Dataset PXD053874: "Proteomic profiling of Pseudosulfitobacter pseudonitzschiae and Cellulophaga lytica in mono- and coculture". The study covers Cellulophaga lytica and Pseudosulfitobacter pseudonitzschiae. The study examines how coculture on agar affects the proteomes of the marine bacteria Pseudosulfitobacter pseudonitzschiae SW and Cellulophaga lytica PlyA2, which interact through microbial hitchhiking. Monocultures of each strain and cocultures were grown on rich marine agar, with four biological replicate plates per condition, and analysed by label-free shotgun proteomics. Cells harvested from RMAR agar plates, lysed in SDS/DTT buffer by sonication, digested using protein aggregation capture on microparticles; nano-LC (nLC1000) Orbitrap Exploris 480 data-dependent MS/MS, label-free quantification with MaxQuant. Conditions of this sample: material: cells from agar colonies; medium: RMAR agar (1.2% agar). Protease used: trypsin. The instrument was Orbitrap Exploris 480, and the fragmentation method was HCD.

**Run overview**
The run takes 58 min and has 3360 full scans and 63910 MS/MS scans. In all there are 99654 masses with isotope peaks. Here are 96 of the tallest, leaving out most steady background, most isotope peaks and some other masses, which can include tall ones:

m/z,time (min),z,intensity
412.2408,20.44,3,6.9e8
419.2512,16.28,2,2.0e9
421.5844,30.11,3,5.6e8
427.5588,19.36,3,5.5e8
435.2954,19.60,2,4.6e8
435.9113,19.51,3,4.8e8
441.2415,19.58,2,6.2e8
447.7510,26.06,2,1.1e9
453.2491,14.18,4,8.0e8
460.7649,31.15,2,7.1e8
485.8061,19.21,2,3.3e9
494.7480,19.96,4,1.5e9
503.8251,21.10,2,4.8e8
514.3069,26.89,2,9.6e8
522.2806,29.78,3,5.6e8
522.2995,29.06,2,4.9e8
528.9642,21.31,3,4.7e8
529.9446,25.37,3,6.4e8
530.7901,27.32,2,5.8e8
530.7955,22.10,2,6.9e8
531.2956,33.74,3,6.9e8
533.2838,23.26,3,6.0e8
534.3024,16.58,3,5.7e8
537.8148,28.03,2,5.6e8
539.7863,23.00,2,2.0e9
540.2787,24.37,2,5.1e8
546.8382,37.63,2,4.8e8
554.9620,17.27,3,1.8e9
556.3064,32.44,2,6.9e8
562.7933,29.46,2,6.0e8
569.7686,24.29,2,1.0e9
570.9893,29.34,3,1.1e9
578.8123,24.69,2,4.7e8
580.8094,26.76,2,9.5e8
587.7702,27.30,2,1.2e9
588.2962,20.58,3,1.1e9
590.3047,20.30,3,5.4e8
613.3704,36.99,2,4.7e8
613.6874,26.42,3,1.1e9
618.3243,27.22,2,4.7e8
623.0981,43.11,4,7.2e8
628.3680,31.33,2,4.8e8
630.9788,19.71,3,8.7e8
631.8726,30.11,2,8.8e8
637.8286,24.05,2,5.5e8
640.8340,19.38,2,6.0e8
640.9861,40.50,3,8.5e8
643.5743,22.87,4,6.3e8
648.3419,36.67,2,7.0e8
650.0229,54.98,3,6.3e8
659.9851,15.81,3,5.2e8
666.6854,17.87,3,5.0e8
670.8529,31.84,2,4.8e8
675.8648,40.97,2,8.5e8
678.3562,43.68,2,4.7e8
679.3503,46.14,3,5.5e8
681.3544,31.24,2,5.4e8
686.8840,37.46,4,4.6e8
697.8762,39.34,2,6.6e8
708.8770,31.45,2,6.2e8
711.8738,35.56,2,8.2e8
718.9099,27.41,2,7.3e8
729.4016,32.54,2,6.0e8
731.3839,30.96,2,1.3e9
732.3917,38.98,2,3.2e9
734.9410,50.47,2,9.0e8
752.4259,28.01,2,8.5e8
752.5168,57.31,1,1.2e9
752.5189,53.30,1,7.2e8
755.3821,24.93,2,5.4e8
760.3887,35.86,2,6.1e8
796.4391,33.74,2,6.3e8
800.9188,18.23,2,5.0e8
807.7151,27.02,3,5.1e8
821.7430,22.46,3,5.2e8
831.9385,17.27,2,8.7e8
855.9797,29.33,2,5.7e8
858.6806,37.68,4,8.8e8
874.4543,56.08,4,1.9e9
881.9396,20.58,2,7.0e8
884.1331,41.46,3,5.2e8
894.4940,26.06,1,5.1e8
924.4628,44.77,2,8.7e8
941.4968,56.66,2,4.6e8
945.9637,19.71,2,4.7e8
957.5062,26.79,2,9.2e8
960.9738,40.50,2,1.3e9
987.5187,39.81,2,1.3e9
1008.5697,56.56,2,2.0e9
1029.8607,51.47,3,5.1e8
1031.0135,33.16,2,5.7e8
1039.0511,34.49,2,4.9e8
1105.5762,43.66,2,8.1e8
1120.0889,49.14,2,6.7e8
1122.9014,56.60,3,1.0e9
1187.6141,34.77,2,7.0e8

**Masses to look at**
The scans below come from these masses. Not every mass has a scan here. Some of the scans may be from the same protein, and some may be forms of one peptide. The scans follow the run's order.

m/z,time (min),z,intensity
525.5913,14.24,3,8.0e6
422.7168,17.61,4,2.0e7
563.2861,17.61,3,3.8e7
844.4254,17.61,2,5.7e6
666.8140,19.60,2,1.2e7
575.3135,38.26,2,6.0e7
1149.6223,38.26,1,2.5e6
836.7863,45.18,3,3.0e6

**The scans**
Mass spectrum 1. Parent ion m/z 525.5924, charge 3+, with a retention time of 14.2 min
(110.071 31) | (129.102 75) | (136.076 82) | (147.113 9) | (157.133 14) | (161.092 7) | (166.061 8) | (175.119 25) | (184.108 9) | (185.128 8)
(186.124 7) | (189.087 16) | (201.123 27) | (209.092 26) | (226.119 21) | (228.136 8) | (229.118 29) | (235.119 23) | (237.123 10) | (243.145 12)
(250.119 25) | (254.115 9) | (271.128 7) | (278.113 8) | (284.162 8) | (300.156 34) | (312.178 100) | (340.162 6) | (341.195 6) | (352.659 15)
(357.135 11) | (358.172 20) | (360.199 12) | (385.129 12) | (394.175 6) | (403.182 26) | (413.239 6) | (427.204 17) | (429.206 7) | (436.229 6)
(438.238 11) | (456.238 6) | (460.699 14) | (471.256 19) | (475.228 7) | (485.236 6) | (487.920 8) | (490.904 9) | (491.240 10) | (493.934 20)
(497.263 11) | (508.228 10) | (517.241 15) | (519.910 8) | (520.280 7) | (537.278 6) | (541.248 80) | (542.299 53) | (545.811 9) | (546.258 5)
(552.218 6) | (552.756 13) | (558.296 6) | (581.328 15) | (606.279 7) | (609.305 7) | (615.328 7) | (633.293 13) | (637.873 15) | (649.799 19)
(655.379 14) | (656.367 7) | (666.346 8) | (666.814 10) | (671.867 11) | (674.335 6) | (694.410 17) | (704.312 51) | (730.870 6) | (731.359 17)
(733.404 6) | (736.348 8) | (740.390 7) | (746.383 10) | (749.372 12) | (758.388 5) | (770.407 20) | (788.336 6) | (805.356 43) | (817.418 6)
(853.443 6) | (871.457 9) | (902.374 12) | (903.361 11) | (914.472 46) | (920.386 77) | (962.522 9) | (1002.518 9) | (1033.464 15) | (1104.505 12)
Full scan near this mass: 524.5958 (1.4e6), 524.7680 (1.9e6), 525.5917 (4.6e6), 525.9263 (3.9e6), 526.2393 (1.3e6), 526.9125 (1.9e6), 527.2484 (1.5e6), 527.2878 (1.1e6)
Peptide matches:
1. NKDIAIDTYNDHR 0.99
Assignments: 110.071 -> H immonium, 136.076 -> Y immonium, 157.133 -> internal IA-CO, 175.119 -> y_1, 185.128 -> internal IA, 201.123 -> internal DI-CO, 226.119 -> b_2-NH3, 229.118 -> internal DI, 243.145 -> b_2, 250.119 -> internal YN-CO, 271.128 -> y_4++, 278.113 -> internal YN, 300.156 -> internal DIA, 312.178 -> y_2, 340.162 -> b_3-H2O, 352.659 -> y_5++, 358.172 -> b_3, 394.175 -> y_6-H2O++, 403.182 -> y_6++, 413.239 -> internal DIAI, 427.204 -> y_3, 436.229 -> b_8++, 460.699 -> y_7++, 471.256 -> b_4, 508.228 -> y_8-H2O++, 517.241 -> y_8++, 519.910 -> parent-NH3+++, 541.248 -> y_4, 542.299 -> b_5, 552.756 -> y_9++, 609.305 -> y_10++, 655.379 -> b_6, 666.814 -> y_11++, 704.312 -> y_5, 730.870 -> y_12++, 770.407 -> b_7, 788.336 -> y_6-NH3, 805.356 -> y_6, 853.443 -> b_8-H2O, 871.457 -> b_8, 902.374 -> y_7-H2O, 903.361 -> y_7-NH3, 920.386 -> y_7, 1033.464 -> y_8, 1104.505 -> y_9

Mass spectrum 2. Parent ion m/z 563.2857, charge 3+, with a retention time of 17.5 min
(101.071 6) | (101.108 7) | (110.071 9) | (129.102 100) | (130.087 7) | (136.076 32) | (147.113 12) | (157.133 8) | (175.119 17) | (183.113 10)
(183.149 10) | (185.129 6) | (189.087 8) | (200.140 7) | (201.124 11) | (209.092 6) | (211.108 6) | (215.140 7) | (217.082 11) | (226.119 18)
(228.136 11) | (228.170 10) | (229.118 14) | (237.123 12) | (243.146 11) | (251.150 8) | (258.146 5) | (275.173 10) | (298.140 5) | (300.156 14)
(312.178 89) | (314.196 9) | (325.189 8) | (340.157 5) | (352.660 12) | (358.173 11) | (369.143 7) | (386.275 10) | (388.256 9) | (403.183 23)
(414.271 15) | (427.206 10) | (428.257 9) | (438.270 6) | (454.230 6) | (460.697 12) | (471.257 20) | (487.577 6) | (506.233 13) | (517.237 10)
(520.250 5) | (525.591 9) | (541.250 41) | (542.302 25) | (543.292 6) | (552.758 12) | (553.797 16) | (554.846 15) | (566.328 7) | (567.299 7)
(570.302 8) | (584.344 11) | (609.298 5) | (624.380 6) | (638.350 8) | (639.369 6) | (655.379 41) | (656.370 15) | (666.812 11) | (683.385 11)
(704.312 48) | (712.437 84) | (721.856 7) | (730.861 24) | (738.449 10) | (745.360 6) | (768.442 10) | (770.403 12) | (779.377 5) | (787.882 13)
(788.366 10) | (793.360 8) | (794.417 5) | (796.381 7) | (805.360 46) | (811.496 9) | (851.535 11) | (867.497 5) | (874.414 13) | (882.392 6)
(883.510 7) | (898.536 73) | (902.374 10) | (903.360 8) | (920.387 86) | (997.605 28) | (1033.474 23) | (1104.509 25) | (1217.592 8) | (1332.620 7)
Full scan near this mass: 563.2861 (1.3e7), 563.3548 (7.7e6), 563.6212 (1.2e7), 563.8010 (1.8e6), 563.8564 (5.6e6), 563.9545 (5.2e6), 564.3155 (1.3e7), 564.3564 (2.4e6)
Compared with scan 1, this peptide measures about 113.08 Da heavier. The peaks in common include scan 1's y_7++, y_8, y_8++, y_9, y_9++, y_10++, y_11++ and y_12++. Moved by the same mass: scan 1's b_3 to 471.257 (b_4 here), b_4 to 584.344 (b_5 here), b_5 to 655.379 (b_6 here).
Peptide matches:
1. INKDIAIDTYNDHR 0.99
Assignments: 101.108 -> K immonium, 110.071 -> H immonium, 136.076 -> Y immonium, 157.133 -> internal IA-CO, 175.119 -> y_1, 185.129 -> internal IA, 189.087 -> internal DT-CO, 200.140 -> a_2, 201.124 -> internal DI-CO, 211.108 -> b_2-NH3, 217.082 -> internal DT, 228.136 -> b_2, 229.118 -> internal DI, 243.146 -> internal NK, 300.156 -> internal DIA, 312.178 -> y_2, 352.660 -> y_5++, 358.173 -> internal NKD, 403.183 -> y_6++, 427.206 -> y_3, 454.230 -> b_4-NH3, 460.697 -> y_7++, 471.257 -> b_4, 487.577 -> y_12+++, 517.237 -> y_8++, 525.591 -> y_13+++, 541.250 -> y_4, 552.758 -> y_9++, 566.328 -> b_5-H2O, 584.344 -> b_5, 609.298 -> y_10++, 638.350 -> b_6-NH3, 655.379 -> b_6, 666.812 -> y_11++, 704.312 -> y_5, 721.856 -> y_12-H2O++, 730.861 -> y_12++, 787.882 -> y_13++, 805.360 -> y_6, 902.374 -> y_7-H2O, 903.360 -> y_7-NH3, 920.387 -> y_7, 1033.474 -> y_8, 1104.509 -> y_9, 1217.592 -> y_10, 1332.620 -> y_11
Further peaks fit a co-eluting peptide: KVSVPQVIQK (2+), giving 147.113 -> y_1, 228.170 -> b_2, 275.173 -> y_2, 388.256 -> y_3, 414.271 -> b_4, 712.437 -> y_6, 738.449 -> b_7, 851.535 -> b_8, 898.536 -> y_8, 997.605 -> y_9

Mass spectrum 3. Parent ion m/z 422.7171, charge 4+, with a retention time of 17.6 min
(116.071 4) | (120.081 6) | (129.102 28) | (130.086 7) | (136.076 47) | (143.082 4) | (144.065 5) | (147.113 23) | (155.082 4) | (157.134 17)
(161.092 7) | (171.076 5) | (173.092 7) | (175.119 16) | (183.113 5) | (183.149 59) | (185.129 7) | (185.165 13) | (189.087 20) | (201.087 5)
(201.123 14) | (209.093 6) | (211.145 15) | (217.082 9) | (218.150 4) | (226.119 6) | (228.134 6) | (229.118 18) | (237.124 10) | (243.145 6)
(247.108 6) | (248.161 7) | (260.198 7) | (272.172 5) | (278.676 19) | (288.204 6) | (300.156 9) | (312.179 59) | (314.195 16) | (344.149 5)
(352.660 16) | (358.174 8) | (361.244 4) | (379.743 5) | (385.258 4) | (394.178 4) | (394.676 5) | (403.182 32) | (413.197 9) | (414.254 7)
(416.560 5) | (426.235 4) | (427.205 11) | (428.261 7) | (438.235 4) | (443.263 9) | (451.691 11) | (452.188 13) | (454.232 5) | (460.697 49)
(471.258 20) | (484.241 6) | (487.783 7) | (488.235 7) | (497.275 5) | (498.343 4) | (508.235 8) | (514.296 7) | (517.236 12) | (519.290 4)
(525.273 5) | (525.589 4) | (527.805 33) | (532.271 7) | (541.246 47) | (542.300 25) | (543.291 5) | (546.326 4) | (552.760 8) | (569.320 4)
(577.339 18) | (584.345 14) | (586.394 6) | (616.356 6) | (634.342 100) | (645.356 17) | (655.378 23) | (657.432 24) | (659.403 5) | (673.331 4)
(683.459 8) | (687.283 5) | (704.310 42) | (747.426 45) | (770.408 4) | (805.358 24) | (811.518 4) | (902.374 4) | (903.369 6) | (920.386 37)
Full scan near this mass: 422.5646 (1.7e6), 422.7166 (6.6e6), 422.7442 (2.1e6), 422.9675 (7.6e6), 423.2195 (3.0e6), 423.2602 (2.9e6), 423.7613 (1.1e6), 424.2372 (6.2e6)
Same neutral mass as scan 2, in a different charge state and at about the same time. Shared peaks include scan 2's y_5++, y_6, y_6++, y_7, y_7++, y_8++, y_9++ and y_13+++.
Peptide matches:
1. INKDIAIDTYNDHR 0.99
Assignments: 136.076 -> Y immonium, 175.119 -> y_1, 228.134 -> b_2, 300.156 -> internal DIA, 312.179 -> y_2, 344.149 -> y_5-NH3++, 352.660 -> y_5++, 358.174 -> internal NKD, 394.178 -> y_6-H2O++, 394.676 -> y_6-NH3++, 403.182 -> y_6++, 427.205 -> y_3, 443.263 -> a_4, 451.691 -> y_7-H2O++, 452.188 -> y_7-NH3++, 454.232 -> b_4-NH3, 460.697 -> y_7++, 471.258 -> b_4, 508.235 -> y_8-H2O++, 517.236 -> y_8++, 525.589 -> y_13+++, 541.246 -> y_4, 552.760 -> y_9++, 584.345 -> b_5, 655.378 -> b_6, 687.283 -> y_5-NH3, 704.310 -> y_5, 805.358 -> y_6, 902.374 -> y_7-H2O, 903.369 -> y_7-NH3, 920.386 -> y_7
Further peaks fit a co-eluting peptide: LVNEQGKLLPR (3+), giving 272.172 -> y_2, 385.258 -> y_3, 498.343 -> y_4, 683.459 -> y_6, 811.518 -> y_7

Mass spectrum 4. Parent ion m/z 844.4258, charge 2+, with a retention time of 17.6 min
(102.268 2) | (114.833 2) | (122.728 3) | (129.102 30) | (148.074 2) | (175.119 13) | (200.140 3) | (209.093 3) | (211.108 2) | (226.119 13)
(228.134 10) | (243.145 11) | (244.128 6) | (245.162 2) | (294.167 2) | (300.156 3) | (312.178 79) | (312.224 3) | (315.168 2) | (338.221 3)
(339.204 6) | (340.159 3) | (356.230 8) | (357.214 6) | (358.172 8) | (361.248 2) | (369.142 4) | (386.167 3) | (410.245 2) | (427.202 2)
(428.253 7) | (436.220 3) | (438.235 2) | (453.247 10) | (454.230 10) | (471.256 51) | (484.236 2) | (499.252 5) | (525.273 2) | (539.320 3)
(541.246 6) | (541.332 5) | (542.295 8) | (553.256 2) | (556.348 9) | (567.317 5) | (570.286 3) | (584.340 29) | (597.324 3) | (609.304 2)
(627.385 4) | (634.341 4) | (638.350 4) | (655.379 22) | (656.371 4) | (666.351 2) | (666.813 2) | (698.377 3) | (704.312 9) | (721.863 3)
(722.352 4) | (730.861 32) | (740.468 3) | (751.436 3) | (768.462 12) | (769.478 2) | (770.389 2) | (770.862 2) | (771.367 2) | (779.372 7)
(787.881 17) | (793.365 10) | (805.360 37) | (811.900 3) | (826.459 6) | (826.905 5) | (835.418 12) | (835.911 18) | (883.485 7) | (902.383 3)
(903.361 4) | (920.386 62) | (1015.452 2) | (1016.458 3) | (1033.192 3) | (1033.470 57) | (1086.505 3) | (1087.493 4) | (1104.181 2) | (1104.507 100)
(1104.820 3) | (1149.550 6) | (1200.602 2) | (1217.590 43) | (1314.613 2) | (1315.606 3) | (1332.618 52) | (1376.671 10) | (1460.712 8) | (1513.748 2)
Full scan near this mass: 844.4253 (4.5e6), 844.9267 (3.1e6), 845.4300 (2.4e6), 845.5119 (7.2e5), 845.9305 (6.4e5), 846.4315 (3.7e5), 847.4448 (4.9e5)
The same neutral mass as scan 2, at another charge and at about the same time. The peaks in common include that scan's y_8, y_9, y_10, y_10++, y_11, y_11++, y_12++ and y_13++.
Peptide matches:
1. INKDIAIDTYNDHR 0.99
Assignments: 175.119 -> y_1, 200.140 -> a_2, 211.108 -> b_2-NH3, 228.134 -> b_2, 243.145 -> internal NK, 244.128 -> internal KD, 294.167 -> y_2-H2O, 300.156 -> internal DIA, 312.178 -> y_2, 338.221 -> b_3-H2O, 339.204 -> b_3-NH3, 356.230 -> b_3, 357.214 -> internal KDI, 358.172 -> internal NKD, 427.202 -> y_3, 428.253 -> internal KDIA, 453.247 -> b_4-H2O, 454.230 -> b_4-NH3, 471.256 -> b_4, 541.246 -> y_4, 556.348 -> a_5, 567.317 -> b_5-NH3, 584.340 -> b_5, 609.304 -> y_10++, 627.385 -> a_6, 638.350 -> b_6-NH3, 655.379 -> b_6, 666.813 -> y_11++, 704.312 -> y_5, 722.352 -> y_12-NH3++, 730.861 -> y_12++, 740.468 -> a_7, 751.436 -> b_7-NH3, 768.462 -> b_7, 779.372 -> y_13-NH3++, 787.881 -> y_13++, 805.360 -> y_6, 835.418 -> parent-H2O++, 835.911 -> parent-NH3++, 883.485 -> b_8, 902.383 -> y_7-H2O, 903.361 -> y_7-NH3, 920.386 -> y_7, 1015.452 -> y_8-H2O, 1016.458 -> y_8-H2O M+1, 1033.470 -> y_8, 1086.505 -> y_9-H2O, 1104.507 -> y_9, 1217.590 -> y_10, 1314.613 -> y_11-H2O, 1315.606 -> y_11-H2O M+1, 1332.618 -> y_11, 1376.671 -> b_12, 1460.712 -> y_12

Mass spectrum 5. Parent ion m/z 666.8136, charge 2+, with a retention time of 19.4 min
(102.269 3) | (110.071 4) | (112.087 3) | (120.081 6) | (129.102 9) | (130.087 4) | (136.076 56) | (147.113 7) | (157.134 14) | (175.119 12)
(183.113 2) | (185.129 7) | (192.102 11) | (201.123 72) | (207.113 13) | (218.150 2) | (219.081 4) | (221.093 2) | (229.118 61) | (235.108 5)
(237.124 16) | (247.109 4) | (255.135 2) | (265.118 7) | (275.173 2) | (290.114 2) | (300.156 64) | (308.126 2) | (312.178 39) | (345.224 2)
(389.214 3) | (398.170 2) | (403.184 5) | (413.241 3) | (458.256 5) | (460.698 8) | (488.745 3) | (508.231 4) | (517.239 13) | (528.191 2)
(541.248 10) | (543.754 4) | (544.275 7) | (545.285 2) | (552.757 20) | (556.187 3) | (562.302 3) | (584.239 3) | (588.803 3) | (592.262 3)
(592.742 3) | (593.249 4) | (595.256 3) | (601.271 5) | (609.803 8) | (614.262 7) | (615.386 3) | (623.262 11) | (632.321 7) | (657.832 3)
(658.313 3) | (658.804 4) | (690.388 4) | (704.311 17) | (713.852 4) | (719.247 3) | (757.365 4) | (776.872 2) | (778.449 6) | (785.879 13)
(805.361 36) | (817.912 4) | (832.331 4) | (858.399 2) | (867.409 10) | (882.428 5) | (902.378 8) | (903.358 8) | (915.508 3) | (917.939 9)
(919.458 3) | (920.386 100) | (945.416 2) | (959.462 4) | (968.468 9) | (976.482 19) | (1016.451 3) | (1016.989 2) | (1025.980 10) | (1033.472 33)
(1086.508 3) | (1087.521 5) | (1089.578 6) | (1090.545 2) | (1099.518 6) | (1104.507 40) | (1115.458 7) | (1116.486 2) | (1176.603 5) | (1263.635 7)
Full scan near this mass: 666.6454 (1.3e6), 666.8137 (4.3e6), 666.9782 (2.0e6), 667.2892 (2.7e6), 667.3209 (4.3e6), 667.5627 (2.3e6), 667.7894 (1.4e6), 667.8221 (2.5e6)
Against scan 1, this peptide measures about 242.14 Da lighter. Shared peaks include that scan's y_6, y_6++, y_7, y_7++, y_8, y_8++, y_9 and y_9++. Moved by the same mass: scan 1's b_4 to 229.118 (b_2 here), b_5 to 300.156 (b_3 here), b_6 to 413.241 (b_4 here).
Peptide matches:
1. DIAIDTYNDHR 0.99
Assignments: 110.071 -> H immonium, 112.087 -> R-NH3 immonium, 136.076 -> Y immonium, 157.134 -> internal IA-CO, 175.119 -> y_1, 185.129 -> internal IA, 201.123 -> a_2, 229.118 -> b_2, 237.124 -> internal TY-CO, 247.109 -> internal TY-H2O, 265.118 -> internal TY, 300.156 -> b_3, 312.178 -> y_2, 403.184 -> y_6++, 413.241 -> b_4, 460.698 -> y_7++, 508.231 -> y_8-H2O++, 517.239 -> y_8++, 541.248 -> y_4, 543.754 -> y_9-H2O++, 552.757 -> y_9++, 704.311 -> y_5, 805.361 -> y_6, 902.378 -> y_7-H2O, 903.358 -> y_7-NH3, 920.386 -> y_7, 1016.451 -> y_8-NH3, 1033.472 -> y_8, 1104.507 -> y_9

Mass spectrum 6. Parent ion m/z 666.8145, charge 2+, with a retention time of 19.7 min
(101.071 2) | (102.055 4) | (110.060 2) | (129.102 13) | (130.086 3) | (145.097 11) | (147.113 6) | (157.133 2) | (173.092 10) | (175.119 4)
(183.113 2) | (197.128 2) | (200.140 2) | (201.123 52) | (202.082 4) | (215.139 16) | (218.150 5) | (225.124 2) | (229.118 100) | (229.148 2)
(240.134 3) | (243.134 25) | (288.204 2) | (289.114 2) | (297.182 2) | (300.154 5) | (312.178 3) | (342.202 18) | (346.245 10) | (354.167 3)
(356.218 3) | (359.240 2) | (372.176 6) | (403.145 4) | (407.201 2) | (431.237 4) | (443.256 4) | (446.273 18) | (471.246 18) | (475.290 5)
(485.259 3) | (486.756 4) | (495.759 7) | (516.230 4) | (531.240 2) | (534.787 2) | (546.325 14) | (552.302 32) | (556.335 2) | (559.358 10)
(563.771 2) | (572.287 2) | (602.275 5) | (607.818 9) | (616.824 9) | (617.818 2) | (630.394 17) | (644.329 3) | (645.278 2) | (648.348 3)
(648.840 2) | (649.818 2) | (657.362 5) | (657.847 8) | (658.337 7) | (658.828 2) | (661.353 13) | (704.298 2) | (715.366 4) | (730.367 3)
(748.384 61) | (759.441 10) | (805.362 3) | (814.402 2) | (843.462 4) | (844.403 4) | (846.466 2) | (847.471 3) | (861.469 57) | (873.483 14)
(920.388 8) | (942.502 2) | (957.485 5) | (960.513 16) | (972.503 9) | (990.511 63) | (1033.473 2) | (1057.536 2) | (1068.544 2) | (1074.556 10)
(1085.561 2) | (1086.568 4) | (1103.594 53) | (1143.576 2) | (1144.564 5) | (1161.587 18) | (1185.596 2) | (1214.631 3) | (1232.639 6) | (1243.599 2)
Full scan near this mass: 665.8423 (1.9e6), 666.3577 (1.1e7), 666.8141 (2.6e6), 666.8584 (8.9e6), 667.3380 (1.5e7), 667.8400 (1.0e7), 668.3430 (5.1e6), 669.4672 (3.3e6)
The same precursor as scan 5 and at about the same time. Shared peaks include scan 5's b_2, b_3, y_1, y_2, y_5, y_6, y_7 and y_8.
Peptide matches:
1. DIAIDTYNDHR 0.99
Assignments: 175.119 -> y_1, 201.123 -> a_2, 229.118 -> b_2, 300.154 -> b_3, 312.178 -> y_2, 704.298 -> y_5, 805.362 -> y_6, 920.388 -> y_7, 1033.473 -> y_8
Further peaks fit a co-eluting peptide: TASNSNEAISALR (2+), giving 173.092 -> b_2, 288.204 -> y_2, 359.240 -> y_3, 446.273 -> y_4, 559.358 -> y_5, 630.394 -> y_6, 759.441 -> y_7, 873.483 -> y_8, 960.513 -> y_9, 1074.556 -> y_10, 1161.587 -> y_11

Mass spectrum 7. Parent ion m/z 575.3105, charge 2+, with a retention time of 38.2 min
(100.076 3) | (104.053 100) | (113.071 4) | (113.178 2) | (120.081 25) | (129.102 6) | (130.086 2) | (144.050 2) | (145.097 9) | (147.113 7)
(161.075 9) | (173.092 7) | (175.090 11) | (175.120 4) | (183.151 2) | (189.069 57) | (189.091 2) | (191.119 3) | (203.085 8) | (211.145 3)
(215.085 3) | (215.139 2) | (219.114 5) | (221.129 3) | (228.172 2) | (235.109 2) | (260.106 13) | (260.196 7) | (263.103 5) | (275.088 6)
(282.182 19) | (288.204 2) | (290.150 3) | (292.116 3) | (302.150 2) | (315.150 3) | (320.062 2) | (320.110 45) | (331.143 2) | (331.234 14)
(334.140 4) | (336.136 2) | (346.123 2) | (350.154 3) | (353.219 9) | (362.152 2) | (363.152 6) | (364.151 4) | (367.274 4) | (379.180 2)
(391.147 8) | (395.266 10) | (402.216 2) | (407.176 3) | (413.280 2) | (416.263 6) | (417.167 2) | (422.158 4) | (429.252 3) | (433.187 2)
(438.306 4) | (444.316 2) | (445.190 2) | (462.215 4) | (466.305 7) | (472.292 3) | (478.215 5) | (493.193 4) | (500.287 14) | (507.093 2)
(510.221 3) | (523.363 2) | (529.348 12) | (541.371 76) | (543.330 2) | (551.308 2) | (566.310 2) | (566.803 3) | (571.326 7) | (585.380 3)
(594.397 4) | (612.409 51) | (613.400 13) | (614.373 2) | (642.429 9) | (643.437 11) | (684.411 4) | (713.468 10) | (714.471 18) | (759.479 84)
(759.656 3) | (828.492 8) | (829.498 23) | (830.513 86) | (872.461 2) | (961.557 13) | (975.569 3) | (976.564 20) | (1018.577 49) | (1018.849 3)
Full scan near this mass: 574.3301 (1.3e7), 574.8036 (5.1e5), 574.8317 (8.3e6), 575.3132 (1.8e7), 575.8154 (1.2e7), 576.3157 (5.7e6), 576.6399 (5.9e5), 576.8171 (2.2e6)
Peptide matches:
1. MGMAFAPLALK 0.99
Assignments: 104.053 -> M immonium, 120.081 -> F immonium, 129.102 -> y_1-H2O, 130.086 -> y_1-NH3, 147.113 -> y_1, 161.075 -> a_2, 175.090 -> internal MA-CO, 183.151 -> internal PL-CO, 189.069 -> b_2, 191.119 -> internal AF-CO, 203.085 -> internal MA, 211.145 -> internal PL, 219.114 -> internal AF, 260.106 -> internal GMA, 260.196 -> y_2, 282.182 -> internal APL, 290.150 -> internal AFA, 292.116 -> a_3, 320.110 -> b_3, 331.234 -> y_3, 350.154 -> internal MAF, 353.219 -> internal APLA, 363.152 -> a_4, 391.147 -> b_4, 395.266 -> internal PLAL, 407.176 -> internal GMAF, 429.252 -> internal FAPL, 444.316 -> y_4, 541.371 -> y_5, 566.310 -> parent-H2O++, 566.803 -> parent-NH3++, 612.409 -> y_6, 759.479 -> y_7, 830.513 -> y_8, 961.557 -> y_9, 1018.577 -> y_10
Further peaks fit a co-eluting peptide: ATFDALLQIR (2+), giving 173.092 -> b_2, 175.120 -> y_1, 288.204 -> y_2, 416.263 -> y_3, 529.348 -> y_4, 642.429 -> y_5, 713.468 -> y_6, 828.492 -> y_7, 975.569 -> y_8

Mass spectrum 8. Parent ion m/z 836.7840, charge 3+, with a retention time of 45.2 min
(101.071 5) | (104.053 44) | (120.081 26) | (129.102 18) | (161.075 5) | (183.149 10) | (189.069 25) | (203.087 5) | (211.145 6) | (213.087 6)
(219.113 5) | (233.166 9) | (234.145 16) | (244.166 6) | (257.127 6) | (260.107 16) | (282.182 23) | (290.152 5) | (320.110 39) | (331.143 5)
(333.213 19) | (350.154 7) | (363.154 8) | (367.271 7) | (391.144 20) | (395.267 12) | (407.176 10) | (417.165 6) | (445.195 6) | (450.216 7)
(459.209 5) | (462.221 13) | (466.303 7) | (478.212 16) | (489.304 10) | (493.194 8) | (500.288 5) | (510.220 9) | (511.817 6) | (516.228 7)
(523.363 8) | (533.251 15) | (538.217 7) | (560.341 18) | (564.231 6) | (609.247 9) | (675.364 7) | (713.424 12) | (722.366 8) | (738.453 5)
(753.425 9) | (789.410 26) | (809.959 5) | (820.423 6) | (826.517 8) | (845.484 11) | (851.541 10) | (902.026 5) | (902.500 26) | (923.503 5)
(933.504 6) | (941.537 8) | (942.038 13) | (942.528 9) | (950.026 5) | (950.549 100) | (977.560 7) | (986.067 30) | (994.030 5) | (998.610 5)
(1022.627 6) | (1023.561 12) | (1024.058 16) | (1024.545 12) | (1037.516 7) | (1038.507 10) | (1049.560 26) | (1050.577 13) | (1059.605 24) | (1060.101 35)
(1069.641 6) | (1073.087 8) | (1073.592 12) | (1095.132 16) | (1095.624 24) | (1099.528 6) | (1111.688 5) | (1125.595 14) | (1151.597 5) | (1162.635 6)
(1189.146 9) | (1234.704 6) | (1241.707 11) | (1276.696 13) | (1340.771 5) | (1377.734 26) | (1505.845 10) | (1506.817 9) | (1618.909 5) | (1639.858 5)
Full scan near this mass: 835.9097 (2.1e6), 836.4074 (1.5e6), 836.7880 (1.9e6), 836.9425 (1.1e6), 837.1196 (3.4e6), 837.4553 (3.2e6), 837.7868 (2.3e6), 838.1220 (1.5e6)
Against scan 7, the neutral mass is about 1358.72 Da heavier. Recurring here: that scan's b_2, b_3 and b_4. Shifted by that mass: that scan's y_1 to 1505.845 (y_14 here), y_2 to 1618.909 (y_15 here).
Peptide matches:
1. MGMAFAPLALKTNLFINDAGVVSK 0.99
Assignments: 104.053 -> M immonium, 120.081 -> F immonium, 129.102 -> y_1-H2O, 161.075 -> a_2, 183.149 -> internal PL-CO, 189.069 -> b_2, 203.087 -> internal MA, 211.145 -> internal PL, 219.113 -> internal AF, 234.145 -> y_2, 260.107 -> internal GMA, 282.182 -> internal APL, 290.152 -> internal AFA, 320.110 -> b_3, 333.213 -> y_3, 350.154 -> internal MAF, 363.154 -> a_4, 391.144 -> b_4, 395.267 -> internal PLAL, 407.176 -> internal GMAF, 489.304 -> y_5, 510.220 -> a_5, 523.363 -> internal PLALK, 538.217 -> b_5, 560.341 -> y_6, 609.247 -> b_6, 675.364 -> y_7, 753.425 -> y_14++, 789.410 -> y_8, 809.959 -> y_15++, 845.484 -> y_16++, 902.026 -> y_17++, 902.500 -> y_9, 941.537 -> y_18-H2O++, 942.038 -> y_18-NH3++, 950.549 -> y_18++, 977.560 -> y_19-NH3++, 986.067 -> y_19++, 1049.560 -> y_10, 1050.577 -> y_20-H2O++, 1059.605 -> y_20++, 1060.101 -> y_20++ M+1, 1095.132 -> y_21++, 1095.624 -> y_21++ M+1, 1162.635 -> y_11, 1189.146 -> y_23++, 1276.696 -> y_12, 1377.734 -> y_13, 1505.845 -> y_14, 1618.909 -> y_15

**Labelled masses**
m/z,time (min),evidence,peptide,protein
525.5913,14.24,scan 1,NKDIAIDTYNDHR,aroA
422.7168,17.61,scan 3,INKDIAIDTYNDHR,aroA
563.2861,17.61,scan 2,INKDIAIDTYNDHR,aroA
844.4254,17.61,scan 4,INKDIAIDTYNDHR,aroA
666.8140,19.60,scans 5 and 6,DIAIDTYNDHR,aroA
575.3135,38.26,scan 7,MGMAFAPLALK,aroA
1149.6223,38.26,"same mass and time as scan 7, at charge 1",MGMAFAPLALK,aroA
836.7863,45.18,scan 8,MGMAFAPLALKTNLFINDAGVVSK,aroA

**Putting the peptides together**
- Scans 1, 2, 3, 4, 5, 6, 7 and 8: 5 peptides of 3-phosphoshikimate 1-carboxyvinyltransferase (aroA, F0RDQ4). These scans cover residues 353-390 of its 409 residues.